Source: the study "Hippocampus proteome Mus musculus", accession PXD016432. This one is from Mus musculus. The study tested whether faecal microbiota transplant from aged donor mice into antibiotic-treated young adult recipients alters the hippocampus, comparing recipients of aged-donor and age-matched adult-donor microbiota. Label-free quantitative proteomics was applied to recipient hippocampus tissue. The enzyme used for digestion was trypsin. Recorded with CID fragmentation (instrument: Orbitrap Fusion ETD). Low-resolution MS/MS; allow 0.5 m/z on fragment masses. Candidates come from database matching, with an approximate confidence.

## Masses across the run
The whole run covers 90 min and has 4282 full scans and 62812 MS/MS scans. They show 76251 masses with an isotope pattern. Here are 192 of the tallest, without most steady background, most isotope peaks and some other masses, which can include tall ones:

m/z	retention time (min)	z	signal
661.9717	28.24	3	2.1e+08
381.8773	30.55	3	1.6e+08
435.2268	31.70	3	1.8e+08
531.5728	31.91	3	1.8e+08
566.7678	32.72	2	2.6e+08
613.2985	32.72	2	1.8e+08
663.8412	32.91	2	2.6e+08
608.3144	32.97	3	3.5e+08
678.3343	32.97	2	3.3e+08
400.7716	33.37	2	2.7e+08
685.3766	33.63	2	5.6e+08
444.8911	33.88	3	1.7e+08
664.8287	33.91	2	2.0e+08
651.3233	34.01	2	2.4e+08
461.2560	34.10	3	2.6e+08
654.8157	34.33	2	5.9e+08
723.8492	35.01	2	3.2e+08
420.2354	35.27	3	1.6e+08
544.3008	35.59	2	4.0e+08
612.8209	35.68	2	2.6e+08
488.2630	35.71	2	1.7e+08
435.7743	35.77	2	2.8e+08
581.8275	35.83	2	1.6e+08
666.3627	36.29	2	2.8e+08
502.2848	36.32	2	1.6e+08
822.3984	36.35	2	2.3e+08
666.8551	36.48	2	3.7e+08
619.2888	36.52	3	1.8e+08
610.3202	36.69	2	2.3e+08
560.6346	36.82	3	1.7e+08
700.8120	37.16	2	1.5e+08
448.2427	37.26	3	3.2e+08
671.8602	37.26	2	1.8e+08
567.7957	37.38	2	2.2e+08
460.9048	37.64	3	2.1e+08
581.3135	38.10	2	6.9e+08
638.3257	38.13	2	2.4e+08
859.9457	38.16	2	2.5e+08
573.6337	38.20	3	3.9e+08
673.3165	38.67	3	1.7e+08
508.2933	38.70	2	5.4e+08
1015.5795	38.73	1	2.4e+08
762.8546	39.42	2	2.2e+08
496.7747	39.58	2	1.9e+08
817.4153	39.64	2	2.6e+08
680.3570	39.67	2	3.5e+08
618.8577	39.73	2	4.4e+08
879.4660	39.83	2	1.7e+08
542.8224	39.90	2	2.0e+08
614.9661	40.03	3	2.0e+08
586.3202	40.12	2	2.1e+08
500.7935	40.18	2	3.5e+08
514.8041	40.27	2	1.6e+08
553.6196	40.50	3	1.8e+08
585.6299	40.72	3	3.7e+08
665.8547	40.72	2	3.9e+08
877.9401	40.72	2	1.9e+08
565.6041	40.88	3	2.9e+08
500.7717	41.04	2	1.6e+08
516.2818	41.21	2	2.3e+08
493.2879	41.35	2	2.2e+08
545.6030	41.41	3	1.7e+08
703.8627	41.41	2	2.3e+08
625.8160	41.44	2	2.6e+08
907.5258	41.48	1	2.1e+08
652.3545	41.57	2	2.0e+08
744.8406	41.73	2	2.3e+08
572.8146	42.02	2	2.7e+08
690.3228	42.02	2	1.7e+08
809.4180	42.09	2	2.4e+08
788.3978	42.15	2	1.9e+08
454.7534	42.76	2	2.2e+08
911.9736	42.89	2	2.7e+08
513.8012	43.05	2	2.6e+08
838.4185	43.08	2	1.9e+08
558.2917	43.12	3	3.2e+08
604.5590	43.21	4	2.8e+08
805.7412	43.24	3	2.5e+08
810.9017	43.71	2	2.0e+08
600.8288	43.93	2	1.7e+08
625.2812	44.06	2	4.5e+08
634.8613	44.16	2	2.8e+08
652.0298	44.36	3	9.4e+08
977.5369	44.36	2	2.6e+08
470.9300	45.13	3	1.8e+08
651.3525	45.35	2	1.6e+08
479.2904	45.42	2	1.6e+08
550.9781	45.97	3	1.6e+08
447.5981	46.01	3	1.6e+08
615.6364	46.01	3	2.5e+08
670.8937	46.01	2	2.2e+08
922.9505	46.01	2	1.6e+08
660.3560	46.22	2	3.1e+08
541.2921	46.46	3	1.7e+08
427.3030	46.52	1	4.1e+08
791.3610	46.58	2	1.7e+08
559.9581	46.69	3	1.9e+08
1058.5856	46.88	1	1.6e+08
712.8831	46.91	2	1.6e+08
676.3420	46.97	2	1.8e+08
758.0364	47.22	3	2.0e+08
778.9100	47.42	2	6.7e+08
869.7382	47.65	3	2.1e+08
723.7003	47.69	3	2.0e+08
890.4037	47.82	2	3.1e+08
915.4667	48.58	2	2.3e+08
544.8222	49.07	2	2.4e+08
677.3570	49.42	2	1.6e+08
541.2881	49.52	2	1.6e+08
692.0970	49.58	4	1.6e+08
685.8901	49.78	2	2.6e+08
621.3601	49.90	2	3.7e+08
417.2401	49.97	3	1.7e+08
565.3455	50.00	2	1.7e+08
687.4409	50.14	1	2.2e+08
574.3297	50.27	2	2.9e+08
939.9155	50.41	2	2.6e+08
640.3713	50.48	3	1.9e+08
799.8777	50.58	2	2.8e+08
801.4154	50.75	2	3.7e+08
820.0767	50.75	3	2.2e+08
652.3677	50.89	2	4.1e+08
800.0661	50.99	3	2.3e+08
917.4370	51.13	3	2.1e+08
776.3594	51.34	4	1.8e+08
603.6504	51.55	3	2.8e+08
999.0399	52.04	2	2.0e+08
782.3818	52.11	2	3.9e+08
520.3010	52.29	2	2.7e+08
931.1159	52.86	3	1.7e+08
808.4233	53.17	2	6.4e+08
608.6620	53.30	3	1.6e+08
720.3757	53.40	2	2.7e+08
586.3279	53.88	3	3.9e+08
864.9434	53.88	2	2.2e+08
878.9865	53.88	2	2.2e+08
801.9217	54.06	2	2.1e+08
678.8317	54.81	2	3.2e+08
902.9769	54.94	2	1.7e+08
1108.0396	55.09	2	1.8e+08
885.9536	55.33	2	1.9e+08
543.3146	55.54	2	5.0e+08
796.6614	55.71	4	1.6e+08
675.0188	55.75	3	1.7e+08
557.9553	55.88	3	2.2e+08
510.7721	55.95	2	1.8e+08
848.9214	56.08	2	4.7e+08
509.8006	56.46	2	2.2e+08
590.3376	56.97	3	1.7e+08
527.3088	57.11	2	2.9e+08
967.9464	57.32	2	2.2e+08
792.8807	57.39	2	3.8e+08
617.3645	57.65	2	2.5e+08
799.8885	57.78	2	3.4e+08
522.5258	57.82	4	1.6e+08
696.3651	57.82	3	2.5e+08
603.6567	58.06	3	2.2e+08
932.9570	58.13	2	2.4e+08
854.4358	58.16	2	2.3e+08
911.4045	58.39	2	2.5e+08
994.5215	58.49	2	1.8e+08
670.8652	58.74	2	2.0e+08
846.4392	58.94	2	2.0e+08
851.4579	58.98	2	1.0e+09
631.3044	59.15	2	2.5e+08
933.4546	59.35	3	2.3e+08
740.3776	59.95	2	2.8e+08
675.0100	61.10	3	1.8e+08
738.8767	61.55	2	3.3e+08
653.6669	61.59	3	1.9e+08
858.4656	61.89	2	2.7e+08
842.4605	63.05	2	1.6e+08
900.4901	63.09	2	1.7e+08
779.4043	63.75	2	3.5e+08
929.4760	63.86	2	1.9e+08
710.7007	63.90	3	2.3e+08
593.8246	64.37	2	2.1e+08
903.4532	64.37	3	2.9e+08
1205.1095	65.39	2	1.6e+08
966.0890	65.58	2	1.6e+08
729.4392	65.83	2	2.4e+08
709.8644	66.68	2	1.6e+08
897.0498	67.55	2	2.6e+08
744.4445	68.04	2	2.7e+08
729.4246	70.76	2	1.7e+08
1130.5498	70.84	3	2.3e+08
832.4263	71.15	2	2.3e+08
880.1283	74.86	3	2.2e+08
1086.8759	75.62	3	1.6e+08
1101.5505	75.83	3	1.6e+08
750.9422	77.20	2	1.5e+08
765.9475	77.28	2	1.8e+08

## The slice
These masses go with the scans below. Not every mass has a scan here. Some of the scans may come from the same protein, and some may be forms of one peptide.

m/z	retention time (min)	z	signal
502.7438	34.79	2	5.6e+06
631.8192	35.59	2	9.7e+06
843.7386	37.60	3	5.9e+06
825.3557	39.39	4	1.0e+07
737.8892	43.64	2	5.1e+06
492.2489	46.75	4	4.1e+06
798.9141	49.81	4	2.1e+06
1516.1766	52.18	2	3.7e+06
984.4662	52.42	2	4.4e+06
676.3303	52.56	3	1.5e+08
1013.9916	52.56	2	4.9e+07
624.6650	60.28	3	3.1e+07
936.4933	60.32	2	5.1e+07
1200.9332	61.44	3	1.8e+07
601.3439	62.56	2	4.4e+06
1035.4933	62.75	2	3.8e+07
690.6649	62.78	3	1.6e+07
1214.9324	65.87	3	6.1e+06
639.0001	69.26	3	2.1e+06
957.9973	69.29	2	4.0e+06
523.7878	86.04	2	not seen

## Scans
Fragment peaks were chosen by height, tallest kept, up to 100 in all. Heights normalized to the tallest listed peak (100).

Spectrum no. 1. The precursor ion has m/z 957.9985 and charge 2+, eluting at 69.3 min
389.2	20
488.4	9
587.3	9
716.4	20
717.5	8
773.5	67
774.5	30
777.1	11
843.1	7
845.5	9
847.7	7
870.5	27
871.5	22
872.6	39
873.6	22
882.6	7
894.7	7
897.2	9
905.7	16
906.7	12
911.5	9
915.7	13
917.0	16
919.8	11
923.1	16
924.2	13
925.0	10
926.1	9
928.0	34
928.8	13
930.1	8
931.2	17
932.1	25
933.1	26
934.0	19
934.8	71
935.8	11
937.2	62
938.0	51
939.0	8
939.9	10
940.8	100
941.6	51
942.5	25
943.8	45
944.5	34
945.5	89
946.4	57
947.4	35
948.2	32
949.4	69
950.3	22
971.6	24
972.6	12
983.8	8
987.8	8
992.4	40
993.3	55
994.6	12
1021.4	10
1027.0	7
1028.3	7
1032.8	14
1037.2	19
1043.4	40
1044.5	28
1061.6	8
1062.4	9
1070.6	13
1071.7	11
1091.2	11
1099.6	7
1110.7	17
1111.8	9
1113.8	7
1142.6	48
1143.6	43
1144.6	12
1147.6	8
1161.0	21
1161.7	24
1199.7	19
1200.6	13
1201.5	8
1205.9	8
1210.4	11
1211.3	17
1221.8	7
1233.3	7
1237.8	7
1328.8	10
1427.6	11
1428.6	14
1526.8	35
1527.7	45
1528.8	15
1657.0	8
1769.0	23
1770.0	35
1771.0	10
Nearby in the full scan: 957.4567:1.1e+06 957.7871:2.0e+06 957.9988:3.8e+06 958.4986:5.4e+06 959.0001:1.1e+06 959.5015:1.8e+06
Peptide matches:
1) [+43.0058]-MQVNAEEVVVGDLVEIK | highly likely
Source protein: Sodium/potassium-transporting ATPase subunit alpha-3 (Atp1a3, Q6PIC6)
Matched peaks: 389.2 -> y3 | 488.4 -> y4 | 716.4 -> y6 | 773.5 -> y7 | 872.6 -> y8 | 971.6 -> y9 | 1070.6 -> y10 | 1199.7 -> y11 | 1328.8 -> y12 | 587.3 -> b5 | 845.5 -> b7 | 944.5 -> b8 | 1043.4 -> b9 | 1142.6 -> b10 | 1427.6 -> b13 | 1526.8 -> b14 | 1769.0 -> b16 | 949.4 -> p-18^2 | 717.5 -> y6 iso1 | 774.5 -> y7 iso1 | 873.6 -> y8 iso1 | 972.6 -> y9 iso1 | 1044.5 -> b9 iso1 | 1071.7 -> y10 iso1 | 1143.6 -> b10 iso1 | 1200.6 -> y11 iso1

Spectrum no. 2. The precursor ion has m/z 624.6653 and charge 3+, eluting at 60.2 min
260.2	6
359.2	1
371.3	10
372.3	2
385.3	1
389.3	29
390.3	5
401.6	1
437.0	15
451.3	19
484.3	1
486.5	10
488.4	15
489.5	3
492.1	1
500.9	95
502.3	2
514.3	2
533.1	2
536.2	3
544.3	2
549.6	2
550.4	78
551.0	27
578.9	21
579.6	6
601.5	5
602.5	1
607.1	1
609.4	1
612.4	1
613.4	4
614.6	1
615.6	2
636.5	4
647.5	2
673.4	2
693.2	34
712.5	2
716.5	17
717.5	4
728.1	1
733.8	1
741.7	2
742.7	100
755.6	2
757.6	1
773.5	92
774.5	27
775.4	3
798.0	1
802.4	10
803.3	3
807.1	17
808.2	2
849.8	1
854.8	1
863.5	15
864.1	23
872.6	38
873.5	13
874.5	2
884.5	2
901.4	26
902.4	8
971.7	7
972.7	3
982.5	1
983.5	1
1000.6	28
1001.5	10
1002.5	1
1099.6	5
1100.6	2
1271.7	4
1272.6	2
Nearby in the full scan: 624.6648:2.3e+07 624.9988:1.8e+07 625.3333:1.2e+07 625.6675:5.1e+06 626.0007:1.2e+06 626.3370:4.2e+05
Compared with scan 1, this peptide measures about 43.01 Da lighter. Shared peaks include that scan's y3, y4, y6, y7, y8 and y9. Shifted by that mass: that scan's b7 to 802.4, b8 to 901.4, b9 to 1000.6, b10 to 1099.6.
Peptide matches:
1) MQVNAEEVVVGDLVEIK | almost certain
Source protein: Sodium/potassium-transporting ATPase subunit alpha-3 (Atp1a3, Q6PIC6)
Matched peaks: 389.3 -> y3 | 488.4 -> y4 | 601.5 -> y5 | 716.5 -> y6 | 773.5 -> y7 | 872.6 -> y8 | 437.0 -> y8^2 | 971.7 -> y9 | 486.5 -> y9^2 | 673.4 -> b6 | 802.4 -> b7 | 901.4 -> b8 | 451.3 -> b8^2 | 1000.6 -> b9 | 500.9 -> b9^2 | 1099.6 -> b10 | 550.4 -> b10^2 | 578.9 -> b11^2 | 1271.7 -> b12 | 636.5 -> b12^2 | 693.2 -> b13^2 | 742.7 -> b14^2 | 863.5 -> b16^2 | 371.3 -> y3-18 | 807.1 -> y15^2 or b15^2 | 390.3 -> y3 iso1 | 489.5 -> y4 iso1 | 602.5 -> y5 iso1 | 717.5 -> y6 iso1 | 774.5 -> y7 iso1 | 803.3 -> b7 iso1 | 873.5 -> y8 iso1 | 902.4 -> b8 iso1 | 972.7 -> y9 iso1 | 1001.5 -> b9 iso1 | 1100.6 -> b10 iso1 | 1272.6 -> b12 iso1

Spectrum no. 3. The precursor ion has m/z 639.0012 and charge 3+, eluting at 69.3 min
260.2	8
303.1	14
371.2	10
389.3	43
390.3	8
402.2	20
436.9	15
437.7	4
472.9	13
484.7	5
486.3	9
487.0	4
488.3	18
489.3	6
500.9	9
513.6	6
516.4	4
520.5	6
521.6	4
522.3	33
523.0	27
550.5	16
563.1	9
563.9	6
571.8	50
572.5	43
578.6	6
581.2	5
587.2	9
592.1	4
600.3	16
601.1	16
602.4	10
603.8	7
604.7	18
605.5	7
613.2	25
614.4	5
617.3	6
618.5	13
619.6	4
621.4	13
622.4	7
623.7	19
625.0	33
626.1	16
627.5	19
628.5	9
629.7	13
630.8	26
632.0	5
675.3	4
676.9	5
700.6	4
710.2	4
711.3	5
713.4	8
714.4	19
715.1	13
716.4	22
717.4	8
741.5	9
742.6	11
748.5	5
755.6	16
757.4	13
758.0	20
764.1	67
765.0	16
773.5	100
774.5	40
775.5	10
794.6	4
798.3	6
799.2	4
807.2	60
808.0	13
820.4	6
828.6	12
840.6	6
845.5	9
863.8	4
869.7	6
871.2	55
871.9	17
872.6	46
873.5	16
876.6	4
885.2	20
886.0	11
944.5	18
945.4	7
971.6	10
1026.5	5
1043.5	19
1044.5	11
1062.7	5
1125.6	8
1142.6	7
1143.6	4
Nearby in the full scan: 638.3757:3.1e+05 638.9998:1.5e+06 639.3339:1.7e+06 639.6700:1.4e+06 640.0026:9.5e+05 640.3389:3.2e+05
Same neutral mass as scan 1, at another charge and at about the same time. Shared peaks include that scan's b9, b10, y3, y4, y6, y7, y8 and y9.
Peptide matches:
1) [+43.0058]-MQVNAEEVVVGDLVEIK | more likely than not
Source protein: Sodium/potassium-transporting ATPase subunit alpha-3 (Atp1a3, Q6PIC6), if the peptide is right
Matched peaks: 260.2 -> y2 | 389.3 -> y3 | 488.3 -> y4 | 716.4 -> y6 | 773.5 -> y7 | 872.6 -> y8 | 436.9 -> y8^2 | 971.6 -> y9 | 486.3 -> y9^2 | 700.6 -> y13^2 | 757.4 -> y14^2 | 807.2 -> y15^2 | 871.2 -> y16^2 | 303.1 -> b2 | 402.2 -> b3 | 516.4 -> b4 | 587.2 -> b5 | 845.5 -> b7 | 944.5 -> b8 | 472.9 -> b8^2 | 1043.5 -> b9 | 522.3 -> b9^2 | 1142.6 -> b10 | 571.8 -> b10^2 | 714.4 -> b13^2 | 764.1 -> b14^2 | 828.6 -> b15^2 | 885.2 -> b16^2 | 371.2 -> y3-18 | 1026.5 -> b9-17 | 600.3 -> b11^2 or y11^2 | 390.3 -> y3 iso1 | 489.3 -> y4 iso1 | 717.4 -> y6 iso1 | 774.5 -> y7 iso1 | 873.5 -> y8 iso1 | 945.4 -> b8 iso1 | 1044.5 -> b9 iso1 | 1143.6 -> b10 iso1

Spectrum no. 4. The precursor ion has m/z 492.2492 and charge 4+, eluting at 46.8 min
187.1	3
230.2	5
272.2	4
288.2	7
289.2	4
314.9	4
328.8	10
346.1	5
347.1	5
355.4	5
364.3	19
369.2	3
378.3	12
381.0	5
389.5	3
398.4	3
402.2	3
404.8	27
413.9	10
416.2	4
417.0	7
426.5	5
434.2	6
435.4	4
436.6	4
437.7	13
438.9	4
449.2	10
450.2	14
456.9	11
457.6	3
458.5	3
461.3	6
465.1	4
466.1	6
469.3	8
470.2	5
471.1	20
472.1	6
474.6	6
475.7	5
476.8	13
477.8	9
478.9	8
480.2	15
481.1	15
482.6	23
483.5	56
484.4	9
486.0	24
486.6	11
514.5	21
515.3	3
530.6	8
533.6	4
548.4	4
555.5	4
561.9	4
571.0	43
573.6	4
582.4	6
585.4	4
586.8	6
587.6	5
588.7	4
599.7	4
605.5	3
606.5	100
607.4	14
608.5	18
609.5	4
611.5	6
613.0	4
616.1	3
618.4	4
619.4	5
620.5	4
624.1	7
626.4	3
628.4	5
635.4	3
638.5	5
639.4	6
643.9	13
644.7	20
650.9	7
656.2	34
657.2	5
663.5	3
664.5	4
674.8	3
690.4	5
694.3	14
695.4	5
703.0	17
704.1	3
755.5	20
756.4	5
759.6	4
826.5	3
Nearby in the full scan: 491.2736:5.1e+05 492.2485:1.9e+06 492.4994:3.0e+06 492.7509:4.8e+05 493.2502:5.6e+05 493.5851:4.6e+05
Peptide matches:
1) [+57.0215]-SSHTWVALSHIAGLC[+57.0215]NR | about even
2) SSH[+57.0215]TWVALSHIAGLC[+57.0215]NR | less likely
The fragments leave the site open.
Source protein: Sodium/potassium-transporting ATPase subunit alpha-3 (Atp1a3, Q6PIC6), if the peptide is right
Matched peaks, taking the likeliest candidate: 449.2 -> y3 | 690.4 -> y6 | 471.1 -> y8^2 | 514.5 -> y9^2 | 571.0 -> y10^2 | 606.5 -> y11^2 | 437.7 -> y12^3 | 369.2 -> b3 | 328.8 -> b5^2 | 755.5 -> b6 | 378.3 -> b6^2 | 826.5 -> b7 | 413.9 -> b7^2 | 450.2 -> b12^3 | 703.0 -> b13^2 | 404.8 -> y11^3 or b7-18^2 | 656.2 -> y12^2 or b5 | 756.4 -> b6 iso1

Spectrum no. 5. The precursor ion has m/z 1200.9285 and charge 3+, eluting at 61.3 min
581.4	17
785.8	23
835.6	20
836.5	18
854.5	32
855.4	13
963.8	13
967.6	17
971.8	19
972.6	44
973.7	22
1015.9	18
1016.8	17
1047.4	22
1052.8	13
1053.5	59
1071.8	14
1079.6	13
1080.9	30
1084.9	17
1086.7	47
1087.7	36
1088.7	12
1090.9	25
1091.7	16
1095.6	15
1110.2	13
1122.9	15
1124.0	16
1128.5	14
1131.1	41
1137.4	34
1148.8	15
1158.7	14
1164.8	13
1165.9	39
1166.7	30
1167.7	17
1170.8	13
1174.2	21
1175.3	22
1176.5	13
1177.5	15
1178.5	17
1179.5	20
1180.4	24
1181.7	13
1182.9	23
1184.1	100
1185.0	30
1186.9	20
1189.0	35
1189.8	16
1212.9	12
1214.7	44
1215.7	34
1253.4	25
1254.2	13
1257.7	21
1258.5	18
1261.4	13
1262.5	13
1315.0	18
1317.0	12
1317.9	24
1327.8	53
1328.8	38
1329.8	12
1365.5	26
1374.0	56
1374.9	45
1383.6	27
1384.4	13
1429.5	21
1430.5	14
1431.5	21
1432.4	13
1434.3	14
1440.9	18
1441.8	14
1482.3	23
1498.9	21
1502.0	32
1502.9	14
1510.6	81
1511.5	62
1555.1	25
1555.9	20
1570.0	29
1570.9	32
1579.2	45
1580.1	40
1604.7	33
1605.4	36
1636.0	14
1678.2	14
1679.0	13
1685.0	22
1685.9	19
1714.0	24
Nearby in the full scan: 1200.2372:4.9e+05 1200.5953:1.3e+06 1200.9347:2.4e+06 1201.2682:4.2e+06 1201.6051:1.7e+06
Peptide matches:
1) AC[+57.0215]VIHGTDLKDFTSEQIDEILQN[+0.9840]HTEIVFAR | about even
2) AC[+57.0215]VIHGTDLKDFTSEQ[+0.9840]IDEILQNHTEIVFAR | less likely
3) AC[+57.0215]VIHGTDLKDFTSEQIDEILQ[+0.9840]NHTEIVFAR | less likely
The fragments leave the site open.
Source protein: Sodium/potassium-transporting ATPase subunit alpha-3 (Atp1a3, Q6PIC6)
Matched peaks, taking the likeliest candidate: 835.6 -> y7 | 972.6 -> y8 | 1087.7 -> y9 | 1215.7 -> y10 | 1328.8 -> y11 | 1441.8 -> y12 | 1570.9 -> y13 | 1122.9 -> y19^2 | 1317.9 -> y22^2 | 1482.3 -> y25^2 | 1510.6 -> y26^2 | 1579.2 -> y27^2 | 1053.5 -> y27^3 | 1636.0 -> y28^2 | 581.4 -> b5 | 854.5 -> b8 | 967.6 -> b9 | 1095.6 -> b10 | 1080.9 -> b19^2 | 1137.4 -> b20^2 | 1257.7 -> b22^2 | 1434.3 -> b25^2 | 1498.9 -> b26^2 | 1604.7 -> b28^2 | 1714.0 -> b30^2 | 1440.9 -> b13-18 | 855.4 -> b8 iso1 | 973.7 -> y8 iso1 | 1088.7 -> y9 iso1 | 1329.8 -> y11 iso1

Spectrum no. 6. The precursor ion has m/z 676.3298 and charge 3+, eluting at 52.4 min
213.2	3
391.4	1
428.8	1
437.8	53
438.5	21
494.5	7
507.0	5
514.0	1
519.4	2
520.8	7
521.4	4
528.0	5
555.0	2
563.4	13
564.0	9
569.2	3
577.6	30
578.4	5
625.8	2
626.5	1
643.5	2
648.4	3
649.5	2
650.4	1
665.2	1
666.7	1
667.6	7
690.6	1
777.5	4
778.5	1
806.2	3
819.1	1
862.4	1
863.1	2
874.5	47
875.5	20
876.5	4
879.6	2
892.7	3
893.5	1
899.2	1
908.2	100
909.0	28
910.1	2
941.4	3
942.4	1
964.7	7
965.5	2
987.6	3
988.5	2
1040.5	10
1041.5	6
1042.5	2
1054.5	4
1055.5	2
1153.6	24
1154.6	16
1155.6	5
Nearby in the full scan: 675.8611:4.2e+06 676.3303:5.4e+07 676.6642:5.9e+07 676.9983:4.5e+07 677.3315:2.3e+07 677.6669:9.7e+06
Peptide matches:
1) VLGFC[+57.0215]HYYLPEEQFPK | almost certain
Source protein: Sodium/potassium-transporting ATPase subunit alpha-3 (Atp1a3, Q6PIC6)
Matched peaks: 648.4 -> y5 | 777.5 -> y6 | 874.5 -> y7 | 437.8 -> y7^2 | 987.6 -> y8 | 494.5 -> y8^2 | 806.2 -> y12^2 | 879.6 -> y13^2 | 908.2 -> y14^2 | 964.7 -> y15^2 | 213.2 -> b2 | 1040.5 -> b8 | 520.8 -> b8^2 | 1153.6 -> b9 | 577.6 -> b9^2 | 892.7 -> b14^2 | 649.5 -> y5 iso1 | 778.5 -> y6 iso1 | 875.5 -> y7 iso1 | 988.5 -> y8 iso1 | 1041.5 -> b8 iso1 | 1154.6 -> b9 iso1

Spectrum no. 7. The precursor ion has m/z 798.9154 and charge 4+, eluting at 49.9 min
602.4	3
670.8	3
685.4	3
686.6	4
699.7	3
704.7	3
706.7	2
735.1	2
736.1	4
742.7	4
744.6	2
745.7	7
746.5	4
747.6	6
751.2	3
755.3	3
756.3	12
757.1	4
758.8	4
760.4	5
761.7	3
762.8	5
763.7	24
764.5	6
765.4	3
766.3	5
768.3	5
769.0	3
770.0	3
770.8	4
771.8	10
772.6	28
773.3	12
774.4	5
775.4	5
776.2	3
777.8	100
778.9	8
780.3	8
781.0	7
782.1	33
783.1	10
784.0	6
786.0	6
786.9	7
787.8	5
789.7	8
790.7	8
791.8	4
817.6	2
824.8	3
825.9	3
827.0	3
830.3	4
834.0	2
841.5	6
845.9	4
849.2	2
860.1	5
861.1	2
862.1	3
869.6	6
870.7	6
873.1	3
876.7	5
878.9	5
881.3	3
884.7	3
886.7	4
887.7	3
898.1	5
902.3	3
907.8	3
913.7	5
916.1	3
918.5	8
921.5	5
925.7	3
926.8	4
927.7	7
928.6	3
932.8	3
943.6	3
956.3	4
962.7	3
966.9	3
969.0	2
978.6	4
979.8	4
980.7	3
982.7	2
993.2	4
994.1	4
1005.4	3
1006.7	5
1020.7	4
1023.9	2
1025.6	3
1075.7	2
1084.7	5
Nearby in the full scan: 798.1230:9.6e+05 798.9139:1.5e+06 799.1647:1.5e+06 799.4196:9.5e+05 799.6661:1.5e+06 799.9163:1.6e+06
Peptide matches:
1) NVLLHQAGEIWHISASPADKGVLATC[+57.0215]YNK | almost certain
Source protein: EARP and GARP complex-interacting protein 1 (Eipr1, Q8K0G5)
Matched peaks: 756.3 -> y6 | 757.1 -> y6 iso1

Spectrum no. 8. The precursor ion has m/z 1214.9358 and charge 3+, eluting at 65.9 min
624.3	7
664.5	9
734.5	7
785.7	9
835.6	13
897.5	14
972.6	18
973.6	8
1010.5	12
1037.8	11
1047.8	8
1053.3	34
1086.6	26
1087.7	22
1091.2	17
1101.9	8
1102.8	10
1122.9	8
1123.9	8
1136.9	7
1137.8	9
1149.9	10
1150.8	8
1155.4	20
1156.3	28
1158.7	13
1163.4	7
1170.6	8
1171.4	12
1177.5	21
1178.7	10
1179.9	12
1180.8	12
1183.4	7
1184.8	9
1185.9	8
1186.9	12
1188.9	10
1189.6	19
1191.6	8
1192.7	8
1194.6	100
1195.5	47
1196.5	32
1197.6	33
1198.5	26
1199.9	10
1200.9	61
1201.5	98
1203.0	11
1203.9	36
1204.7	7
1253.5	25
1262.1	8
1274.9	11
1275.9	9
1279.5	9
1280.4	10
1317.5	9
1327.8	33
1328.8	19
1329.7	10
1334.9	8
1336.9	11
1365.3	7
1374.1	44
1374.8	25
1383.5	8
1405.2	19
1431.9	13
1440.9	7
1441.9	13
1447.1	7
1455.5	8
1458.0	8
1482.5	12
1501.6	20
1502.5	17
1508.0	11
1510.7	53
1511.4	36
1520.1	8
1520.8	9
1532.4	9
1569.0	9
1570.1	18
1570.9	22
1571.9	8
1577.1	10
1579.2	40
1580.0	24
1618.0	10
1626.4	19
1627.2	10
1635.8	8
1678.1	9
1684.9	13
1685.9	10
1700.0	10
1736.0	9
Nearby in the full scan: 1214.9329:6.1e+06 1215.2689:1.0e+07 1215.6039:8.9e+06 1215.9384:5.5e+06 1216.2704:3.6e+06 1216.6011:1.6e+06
Peptide matches:
1) [+43.0058]-AC[+57.0215]VIHGTDLKDFTSEQIDEILQNHTEIVFAR | more likely than not
Source protein: Sodium/potassium-transporting ATPase subunit alpha-3 (Atp1a3, Q6PIC6), if the peptide is right
Matched peaks: 734.5 -> y6 | 835.6 -> y7 | 972.6 -> y8 | 1086.6 -> y9 | 1327.8 -> y11 | 664.5 -> y11^2 | 1440.9 -> y12 | 1317.5 -> y22^2 | 1374.1 -> y23^2 | 1579.2 -> y27^2 | 1053.3 -> y27^3 | 1635.8 -> y28^2 | 624.3 -> b5 | 897.5 -> b8 | 1010.5 -> b9 | 1037.8 -> b18^2 | 1101.9 -> b19^2 | 1158.7 -> b20^2 | 1455.5 -> b25^2 | 1520.1 -> b26^2 | 1383.5 -> b12-17 | 1253.5 -> b11 or y21^2 | 1510.7 -> y26^2 or b26-18^2 | 1684.9 -> y14 or y29^2 | 973.6 -> y8 iso1 | 1087.7 -> y9 iso1 | 1328.8 -> y11 iso1

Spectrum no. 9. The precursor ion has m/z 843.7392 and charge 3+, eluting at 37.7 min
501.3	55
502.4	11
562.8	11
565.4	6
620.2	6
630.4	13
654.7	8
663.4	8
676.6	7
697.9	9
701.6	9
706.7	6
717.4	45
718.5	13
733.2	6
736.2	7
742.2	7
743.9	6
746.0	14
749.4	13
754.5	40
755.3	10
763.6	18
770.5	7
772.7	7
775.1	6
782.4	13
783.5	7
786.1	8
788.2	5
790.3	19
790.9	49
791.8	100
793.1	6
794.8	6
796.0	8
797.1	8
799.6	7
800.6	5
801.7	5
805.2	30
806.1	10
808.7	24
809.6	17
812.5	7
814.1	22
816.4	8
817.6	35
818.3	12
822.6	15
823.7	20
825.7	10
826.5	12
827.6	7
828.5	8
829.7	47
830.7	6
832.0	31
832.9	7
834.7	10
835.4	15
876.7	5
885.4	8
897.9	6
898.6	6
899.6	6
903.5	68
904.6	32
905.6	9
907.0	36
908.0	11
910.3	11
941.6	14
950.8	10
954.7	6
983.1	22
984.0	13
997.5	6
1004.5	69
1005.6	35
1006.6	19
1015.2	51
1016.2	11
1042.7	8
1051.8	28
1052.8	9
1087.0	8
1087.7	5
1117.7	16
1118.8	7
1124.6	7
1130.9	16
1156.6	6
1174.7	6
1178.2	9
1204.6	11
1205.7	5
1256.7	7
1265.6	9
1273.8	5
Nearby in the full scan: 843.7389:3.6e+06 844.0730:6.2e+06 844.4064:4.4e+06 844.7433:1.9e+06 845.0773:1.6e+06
Peptide matches:
1) [+43.0058]-IISAHGC[+57.0215]KVDNSSLTGESEPQTR | more likely than not
Source protein: Sodium/potassium-transporting ATPase subunit alpha-3 (Atp1a3, Q6PIC6), if the peptide is right
Matched peaks: 501.3 -> y4 | 630.4 -> y5 | 717.4 -> y6 | 903.5 -> y8 | 1004.5 -> y9 | 1117.7 -> y10 | 1204.6 -> y11 | 954.7 -> y17^2 | 983.1 -> y18^2 | 1051.8 -> y19^2 | 1087.0 -> y20^2 | 1130.9 -> y21^2 | 791.8 -> y22^3 | 565.4 -> b5 | 782.4 -> b7 | 1124.6 -> b10 | 562.8 -> b10^2 | 663.4 -> b12^2 | 763.6 -> b14^2 | 814.1 -> b15^2 | 907.0 -> b17^2 | 950.8 -> b18^2 | 1015.2 -> b19^2 | 697.9 -> b13-18^2 | 941.6 -> b18-18^2 | 1178.2 -> b22^2 or y22-18^2 | 502.4 -> y4 iso1 | 718.5 -> y6 iso1 | 783.5 -> b7 iso1 | 904.6 -> y8 iso1 | 1005.6 -> y9 iso1 | 1118.8 -> y10 iso1 | 1205.7 -> y11 iso1

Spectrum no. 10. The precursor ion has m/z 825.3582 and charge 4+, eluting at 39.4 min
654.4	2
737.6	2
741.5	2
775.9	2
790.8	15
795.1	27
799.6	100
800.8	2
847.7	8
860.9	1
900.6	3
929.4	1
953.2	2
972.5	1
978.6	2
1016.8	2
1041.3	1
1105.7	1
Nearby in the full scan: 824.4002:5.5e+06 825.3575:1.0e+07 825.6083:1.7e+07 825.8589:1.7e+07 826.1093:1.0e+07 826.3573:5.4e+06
Peptide matches: not identified

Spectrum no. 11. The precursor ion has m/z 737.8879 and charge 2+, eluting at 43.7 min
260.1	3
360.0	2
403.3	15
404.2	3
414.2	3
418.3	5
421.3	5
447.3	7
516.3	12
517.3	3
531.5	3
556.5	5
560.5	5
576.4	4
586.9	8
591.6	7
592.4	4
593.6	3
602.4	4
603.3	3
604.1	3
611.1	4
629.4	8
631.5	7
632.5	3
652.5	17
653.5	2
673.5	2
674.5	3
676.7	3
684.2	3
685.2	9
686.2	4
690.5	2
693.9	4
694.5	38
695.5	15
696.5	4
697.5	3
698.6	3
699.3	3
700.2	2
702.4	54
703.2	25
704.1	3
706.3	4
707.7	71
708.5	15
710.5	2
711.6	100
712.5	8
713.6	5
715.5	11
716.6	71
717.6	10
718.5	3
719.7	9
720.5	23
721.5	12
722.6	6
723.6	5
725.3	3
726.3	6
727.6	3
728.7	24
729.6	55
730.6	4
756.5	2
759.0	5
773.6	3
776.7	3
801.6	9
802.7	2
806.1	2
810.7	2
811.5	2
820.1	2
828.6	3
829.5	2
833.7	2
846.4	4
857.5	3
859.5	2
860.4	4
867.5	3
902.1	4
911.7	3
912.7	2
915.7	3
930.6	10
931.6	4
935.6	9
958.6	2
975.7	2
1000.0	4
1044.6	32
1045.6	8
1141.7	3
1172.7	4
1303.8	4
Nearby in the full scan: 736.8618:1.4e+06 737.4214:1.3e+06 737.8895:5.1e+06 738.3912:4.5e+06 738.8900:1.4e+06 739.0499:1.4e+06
Peptide matches:
1) [+43.0058]-QMKNEVAALTAAGK | highly likely
Source protein: ATP synthase F(1) complex subunit gamma, mitochondrial (Atp5f1c, Q91VR2)
Matched peaks: 447.3 -> y5 | 560.5 -> y6 | 631.5 -> y7 | 702.4 -> y8 | 801.6 -> y9 | 930.6 -> y10 | 1044.6 -> y11 | 586.9 -> y12^2 | 1303.8 -> y13 | 652.5 -> y13^2 | 674.5 -> b5 | 414.2 -> b3-17 | 403.3 -> a3 | 728.7 -> p-18^2 | 632.5 -> y7 iso1 | 802.7 -> y9 iso1 | 931.6 -> y10 iso1 | 1045.6 -> y11 iso1

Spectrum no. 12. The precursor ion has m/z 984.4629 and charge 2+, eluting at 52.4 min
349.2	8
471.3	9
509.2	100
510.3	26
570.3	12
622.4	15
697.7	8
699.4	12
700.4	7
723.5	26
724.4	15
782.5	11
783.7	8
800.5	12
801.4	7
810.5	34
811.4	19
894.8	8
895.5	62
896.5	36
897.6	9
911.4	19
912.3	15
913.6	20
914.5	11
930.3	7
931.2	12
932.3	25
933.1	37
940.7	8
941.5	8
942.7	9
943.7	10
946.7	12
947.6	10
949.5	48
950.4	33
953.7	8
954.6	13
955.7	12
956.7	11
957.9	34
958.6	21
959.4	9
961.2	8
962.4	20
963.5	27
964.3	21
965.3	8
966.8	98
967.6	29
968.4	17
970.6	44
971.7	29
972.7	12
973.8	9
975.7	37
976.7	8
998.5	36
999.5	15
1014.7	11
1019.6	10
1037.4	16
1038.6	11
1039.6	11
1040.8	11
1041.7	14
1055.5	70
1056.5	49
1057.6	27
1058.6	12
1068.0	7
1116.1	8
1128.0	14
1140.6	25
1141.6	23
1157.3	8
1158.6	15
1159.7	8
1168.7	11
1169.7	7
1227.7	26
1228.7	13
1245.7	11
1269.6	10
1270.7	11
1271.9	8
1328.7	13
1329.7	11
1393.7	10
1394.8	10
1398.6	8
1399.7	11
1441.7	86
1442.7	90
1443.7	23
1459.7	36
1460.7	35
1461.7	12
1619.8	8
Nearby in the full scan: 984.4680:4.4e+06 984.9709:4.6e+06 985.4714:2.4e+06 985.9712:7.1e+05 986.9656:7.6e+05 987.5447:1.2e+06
Peptide matches:
1) [+43.0058]-NLEAVETLGSTSTIC[+57.0215]SDK | highly likely
Source protein: Sodium/potassium-transporting ATPase subunit alpha-3 (Atp1a3, Q6PIC6) (or a close relative)
Matched peaks: 349.2 -> y3 | 509.2 -> y4 | 622.4 -> y5 | 723.5 -> y6 | 810.5 -> y7 | 911.4 -> y8 | 998.5 -> y9 | 1055.5 -> y10 | 1168.7 -> y11 | 1269.6 -> y12 | 1398.6 -> y13 | 471.3 -> b4 | 570.3 -> b5 | 699.4 -> b6 | 800.5 -> b7 | 913.6 -> b8 | 970.6 -> b9 | 1158.6 -> b11 | 1245.7 -> b12 | 1459.7 -> b14 | 1619.8 -> b15 | 782.5 -> b7-18 | 895.5 -> b8-18 | 1039.6 -> b10-18 | 1140.6 -> b11-18 | 1227.7 -> b12-18 | 1328.7 -> b13-18 | 1441.7 -> b14-18 | 1442.7 -> b14-17 | 975.7 -> p-18^2 | 510.3 -> y4 iso1 | 700.4 -> b6 iso1 | 724.4 -> y6 iso1 | 801.4 -> b7 iso1 | 811.4 -> y7 iso1 | 896.5 -> b8-18 iso1 | 914.5 -> b8 iso1 | 971.7 -> b9 iso1 | 999.5 -> y9 iso1 | 1056.5 -> y10 iso1 | 1159.7 -> b11 iso1 | 1169.7 -> y11 iso1 | 1443.7 -> b14-17 iso1 | 1460.7 -> b14 iso1

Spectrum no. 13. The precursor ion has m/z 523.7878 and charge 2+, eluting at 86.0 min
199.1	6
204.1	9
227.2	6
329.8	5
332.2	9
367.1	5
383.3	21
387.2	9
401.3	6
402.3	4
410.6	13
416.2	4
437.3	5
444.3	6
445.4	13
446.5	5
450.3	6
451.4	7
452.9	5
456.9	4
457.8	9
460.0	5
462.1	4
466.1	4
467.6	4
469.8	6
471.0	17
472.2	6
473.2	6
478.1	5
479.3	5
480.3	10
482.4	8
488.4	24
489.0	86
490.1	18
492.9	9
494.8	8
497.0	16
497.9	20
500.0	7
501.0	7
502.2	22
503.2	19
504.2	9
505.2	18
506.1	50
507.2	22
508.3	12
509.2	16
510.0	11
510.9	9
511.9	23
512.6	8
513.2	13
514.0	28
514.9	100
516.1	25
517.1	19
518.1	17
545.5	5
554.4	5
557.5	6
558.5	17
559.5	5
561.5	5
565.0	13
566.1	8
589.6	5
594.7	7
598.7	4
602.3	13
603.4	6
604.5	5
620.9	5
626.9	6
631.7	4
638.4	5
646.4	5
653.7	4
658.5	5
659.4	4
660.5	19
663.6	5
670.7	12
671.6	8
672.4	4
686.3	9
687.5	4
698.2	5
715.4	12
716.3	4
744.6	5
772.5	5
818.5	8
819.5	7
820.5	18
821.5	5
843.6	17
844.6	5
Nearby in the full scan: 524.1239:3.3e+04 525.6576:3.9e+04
Peptide matches:
1) [+43.0058]-C[+57.0215]ATILLQGK | highly likely
2) LLC[+57.0215]GLLSDR | less likely
Different peptides fit this precursor.
Source protein: Sodium/potassium-transporting ATPase subunit alpha-3 (Atp1a3, Q6PIC6)
Matched peaks, taking the likeliest candidate: 332.2 -> y3 | 445.4 -> y4 | 558.5 -> y5 | 772.5 -> y7 | 489.0 -> b4 | 602.3 -> b5 | 715.4 -> b6 | 204.1 -> b1 or y2 | 843.6 -> y8 or b7 | 514.9 -> p-18^2 | 446.5 -> y4 iso1 | 490.1 -> b4 iso1 | 559.5 -> y5 iso1 | 603.4 -> b5 iso1 | 716.3 -> b6 iso1

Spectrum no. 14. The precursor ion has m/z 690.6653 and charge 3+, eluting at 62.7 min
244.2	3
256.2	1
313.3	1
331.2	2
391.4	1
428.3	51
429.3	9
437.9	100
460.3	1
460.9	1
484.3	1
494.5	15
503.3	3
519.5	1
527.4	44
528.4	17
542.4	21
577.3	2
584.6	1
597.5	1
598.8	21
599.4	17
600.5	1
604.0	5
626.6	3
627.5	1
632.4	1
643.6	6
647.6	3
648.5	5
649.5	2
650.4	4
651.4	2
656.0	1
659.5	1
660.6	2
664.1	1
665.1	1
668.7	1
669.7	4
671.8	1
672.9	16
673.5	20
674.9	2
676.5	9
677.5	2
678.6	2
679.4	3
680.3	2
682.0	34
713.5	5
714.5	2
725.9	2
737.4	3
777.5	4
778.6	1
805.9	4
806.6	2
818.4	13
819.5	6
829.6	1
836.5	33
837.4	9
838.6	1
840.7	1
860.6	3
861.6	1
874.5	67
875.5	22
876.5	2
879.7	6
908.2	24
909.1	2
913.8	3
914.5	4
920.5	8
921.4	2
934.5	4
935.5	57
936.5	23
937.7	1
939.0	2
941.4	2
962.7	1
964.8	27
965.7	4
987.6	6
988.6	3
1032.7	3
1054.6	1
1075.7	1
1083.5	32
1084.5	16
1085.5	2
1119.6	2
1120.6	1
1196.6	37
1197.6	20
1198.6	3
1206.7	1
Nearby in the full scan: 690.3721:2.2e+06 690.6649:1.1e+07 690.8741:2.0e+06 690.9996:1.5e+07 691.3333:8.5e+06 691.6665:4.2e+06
Compared with scan 6, the neutral mass is about 43.01 Da heavier. Shared peaks include that scan's y7, y7^2, y8, y8^2, y12^2, y13^2, y14^2 and y15^2. Moved by the same mass, divided by the ion's charge: that scan's b8 to 1083.5, b8^2 to 542.4, b9 to 1196.6, b9^2 to 598.8.
Peptide matches:
1) [+43.0058]-VLGFC[+57.0215]HYYLPEEQFPK | highly likely
Source protein: Sodium/potassium-transporting ATPase subunit alpha-3 (Atp1a3, Q6PIC6)
Matched peaks: 244.2 -> y2 | 777.5 -> y6 | 874.5 -> y7 | 437.9 -> y7^2 | 987.6 -> y8 | 494.5 -> y8^2 | 805.9 -> y12^2 | 879.7 -> y13^2 | 908.2 -> y14^2 | 964.8 -> y15^2 | 920.5 -> b7 | 1083.5 -> b8 | 542.4 -> b8^2 | 1196.6 -> b9 | 598.8 -> b9^2 | 647.6 -> b10^2 | 778.6 -> y6 iso1 | 875.5 -> y7 iso1 | 921.4 -> b7 iso1 | 988.6 -> y8 iso1 | 1084.5 -> b8 iso1 | 1197.6 -> b9 iso1

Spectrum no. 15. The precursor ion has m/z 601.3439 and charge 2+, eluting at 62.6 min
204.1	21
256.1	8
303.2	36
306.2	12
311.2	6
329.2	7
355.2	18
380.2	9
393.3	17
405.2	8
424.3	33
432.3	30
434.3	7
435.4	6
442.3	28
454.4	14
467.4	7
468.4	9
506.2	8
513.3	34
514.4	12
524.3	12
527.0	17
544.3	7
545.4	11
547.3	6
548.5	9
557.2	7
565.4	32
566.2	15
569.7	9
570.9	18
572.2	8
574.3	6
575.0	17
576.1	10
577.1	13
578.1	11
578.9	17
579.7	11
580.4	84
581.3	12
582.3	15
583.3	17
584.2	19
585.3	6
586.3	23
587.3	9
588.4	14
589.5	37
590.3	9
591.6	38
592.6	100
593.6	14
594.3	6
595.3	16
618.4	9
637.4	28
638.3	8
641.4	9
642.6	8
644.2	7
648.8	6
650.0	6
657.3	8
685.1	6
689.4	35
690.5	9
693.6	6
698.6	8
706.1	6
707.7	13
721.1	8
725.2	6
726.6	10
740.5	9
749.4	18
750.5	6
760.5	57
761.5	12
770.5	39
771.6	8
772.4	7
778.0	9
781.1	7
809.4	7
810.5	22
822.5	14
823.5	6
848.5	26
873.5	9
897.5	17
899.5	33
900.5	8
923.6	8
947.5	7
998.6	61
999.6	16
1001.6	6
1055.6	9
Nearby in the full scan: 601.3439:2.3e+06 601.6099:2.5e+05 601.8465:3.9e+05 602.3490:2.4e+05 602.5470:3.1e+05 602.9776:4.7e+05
Peptide matches:
1) [+43.0058]-IATLASGLEVGK | highly likely
Source protein: Sodium/potassium-transporting ATPase subunit alpha-3 (Atp1a3, Q6PIC6)
Matched peaks: 204.1 -> y2 | 303.2 -> y3 | 432.3 -> y4 | 545.4 -> y5 | 689.4 -> y7 | 760.5 -> y8 | 873.5 -> y9 | 329.2 -> b3 | 442.3 -> b4 | 513.3 -> b5 | 770.5 -> b8 | 899.5 -> b9 | 998.6 -> b10 | 1055.6 -> b11 | 311.2 -> b3-18 | 424.3 -> b4-18 | 582.3 -> b6-18 | 592.6 -> p-18^2 | 514.4 -> b5 iso1 | 690.5 -> y7 iso1 | 761.5 -> y8 iso1 | 771.6 -> b8 iso1 | 900.5 -> b9 iso1 | 999.6 -> b10 iso1

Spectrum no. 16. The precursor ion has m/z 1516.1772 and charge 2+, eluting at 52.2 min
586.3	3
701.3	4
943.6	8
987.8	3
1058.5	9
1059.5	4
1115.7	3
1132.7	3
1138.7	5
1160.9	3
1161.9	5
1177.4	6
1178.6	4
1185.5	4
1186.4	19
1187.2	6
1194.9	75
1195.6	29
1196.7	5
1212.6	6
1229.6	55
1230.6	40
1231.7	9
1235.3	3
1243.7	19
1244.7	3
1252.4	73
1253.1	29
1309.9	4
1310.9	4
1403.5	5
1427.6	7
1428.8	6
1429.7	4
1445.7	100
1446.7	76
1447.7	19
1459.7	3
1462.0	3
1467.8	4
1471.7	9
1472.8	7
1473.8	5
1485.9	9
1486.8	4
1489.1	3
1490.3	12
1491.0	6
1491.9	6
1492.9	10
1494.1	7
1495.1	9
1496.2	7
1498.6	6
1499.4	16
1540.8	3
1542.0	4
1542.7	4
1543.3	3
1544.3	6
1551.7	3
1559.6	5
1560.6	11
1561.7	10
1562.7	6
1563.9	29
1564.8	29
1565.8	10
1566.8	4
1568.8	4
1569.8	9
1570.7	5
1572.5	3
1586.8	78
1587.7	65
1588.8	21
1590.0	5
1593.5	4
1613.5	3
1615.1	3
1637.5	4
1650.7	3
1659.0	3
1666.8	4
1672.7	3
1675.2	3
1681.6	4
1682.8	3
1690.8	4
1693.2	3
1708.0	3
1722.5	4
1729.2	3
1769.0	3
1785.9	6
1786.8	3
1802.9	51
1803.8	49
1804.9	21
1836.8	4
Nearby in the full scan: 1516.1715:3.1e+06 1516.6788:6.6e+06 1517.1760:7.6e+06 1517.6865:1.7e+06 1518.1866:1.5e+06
Peptide matches:
1) LNWDDRTVNDLEDSYGQQWTYEQR | highly likely
Source protein: Sodium/potassium-transporting ATPase subunit alpha-3 (Atp1a3, Q6PIC6)
Matched peaks: 1138.7 -> y8 | 1195.6 -> y9 | 1445.7 -> y11 | 1560.6 -> y12 | 1802.9 -> y14 | 1194.9 -> y19^2 | 1252.4 -> y20^2 | 1459.7 -> y23^2 | 1229.6 -> b10 | 1471.7 -> b12 | 1586.8 -> b13 | 1836.8 -> b15 | 1427.6 -> y11-18 | 1542.7 -> y12-18 | 1672.7 -> y13-17 | 1785.9 -> y14-17 | 1212.6 -> b10-17 | 1568.8 -> b13-18 | 1569.8 -> b13-17 | 1196.7 -> y9 iso1 | 1230.6 -> b10 iso1 | 1446.7 -> y11 iso1 | 1472.8 -> b12 iso1 | 1561.7 -> y12 iso1 | 1570.7 -> b13-17 iso1 | 1587.7 -> b13 iso1 | 1786.8 -> y14-17 iso1 | 1803.8 -> y14 iso1

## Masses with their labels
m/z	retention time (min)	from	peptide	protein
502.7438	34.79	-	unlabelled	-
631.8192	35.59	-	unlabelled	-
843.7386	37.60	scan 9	[+43.0058]-IISAHGC[+57.0215]KVDNSSLTGESEPQTR (uncertain)	Atp1a3, if the peptide is right
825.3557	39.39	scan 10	unlabelled	-
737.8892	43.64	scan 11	[+43.0058]-QMKNEVAALTAAGK	Atp5f1c
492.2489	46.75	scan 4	[+57.0215]-SSHTWVALSHIAGLC[+57.0215]NR (only a guess)	Atp1a3, if the peptide is right
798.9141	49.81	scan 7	NVLLHQAGEIWHISASPADKGVLATC[+57.0215]YNK	Eipr1
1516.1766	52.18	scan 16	LNWDDRTVNDLEDSYGQQWTYEQR	Atp1a3
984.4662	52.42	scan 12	[+43.0058]-NLEAVETLGSTSTIC[+57.0215]SDK	Atp1a3 (or a close relative)
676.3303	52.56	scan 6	VLGFC[+57.0215]HYYLPEEQFPK	Atp1a3
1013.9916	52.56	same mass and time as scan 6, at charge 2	VLGFC[+57.0215]HYYLPEEQFPK	Atp1a3
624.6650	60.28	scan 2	MQVNAEEVVVGDLVEIK	Atp1a3
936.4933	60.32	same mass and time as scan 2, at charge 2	MQVNAEEVVVGDLVEIK	Atp1a3
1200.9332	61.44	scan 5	AC[+57.0215]VIHGTDLKDFTSEQIDEILQN[+0.9840]HTEIVFAR (site uncertain)	Atp1a3
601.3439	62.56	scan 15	[+43.0058]-IATLASGLEVGK	Atp1a3
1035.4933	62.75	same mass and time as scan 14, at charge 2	[+43.0058]-VLGFC[+57.0215]HYYLPEEQFPK	Atp1a3
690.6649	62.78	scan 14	[+43.0058]-VLGFC[+57.0215]HYYLPEEQFPK	Atp1a3
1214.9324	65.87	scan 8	[+43.0058]-AC[+57.0215]VIHGTDLKDFTSEQIDEILQNHTEIVFAR (uncertain)	Atp1a3, if the peptide is right
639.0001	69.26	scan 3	[+43.0058]-MQVNAEEVVVGDLVEIK (uncertain)	Atp1a3, if the peptide is right
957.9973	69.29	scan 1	[+43.0058]-MQVNAEEVVVGDLVEIK	Atp1a3
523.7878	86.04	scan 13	[+43.0058]-C[+57.0215]ATILLQGK	Atp1a3

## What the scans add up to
- Scans 1, 2, 5, 6, 12, 13, 14, 15 and 16: 7 peptides of Sodium/potassium-transporting ATPase subunit alpha-3 (Atp1a3, Q6PIC6). These scans cover residues 168-184, 260-271, 350-367, 508-516, 542-557, 652-682 and 878-901 of its 1013 residues. 1 of the peptides could also come from a close relative. Scans 3, 4, 8 and 9 may belong here too.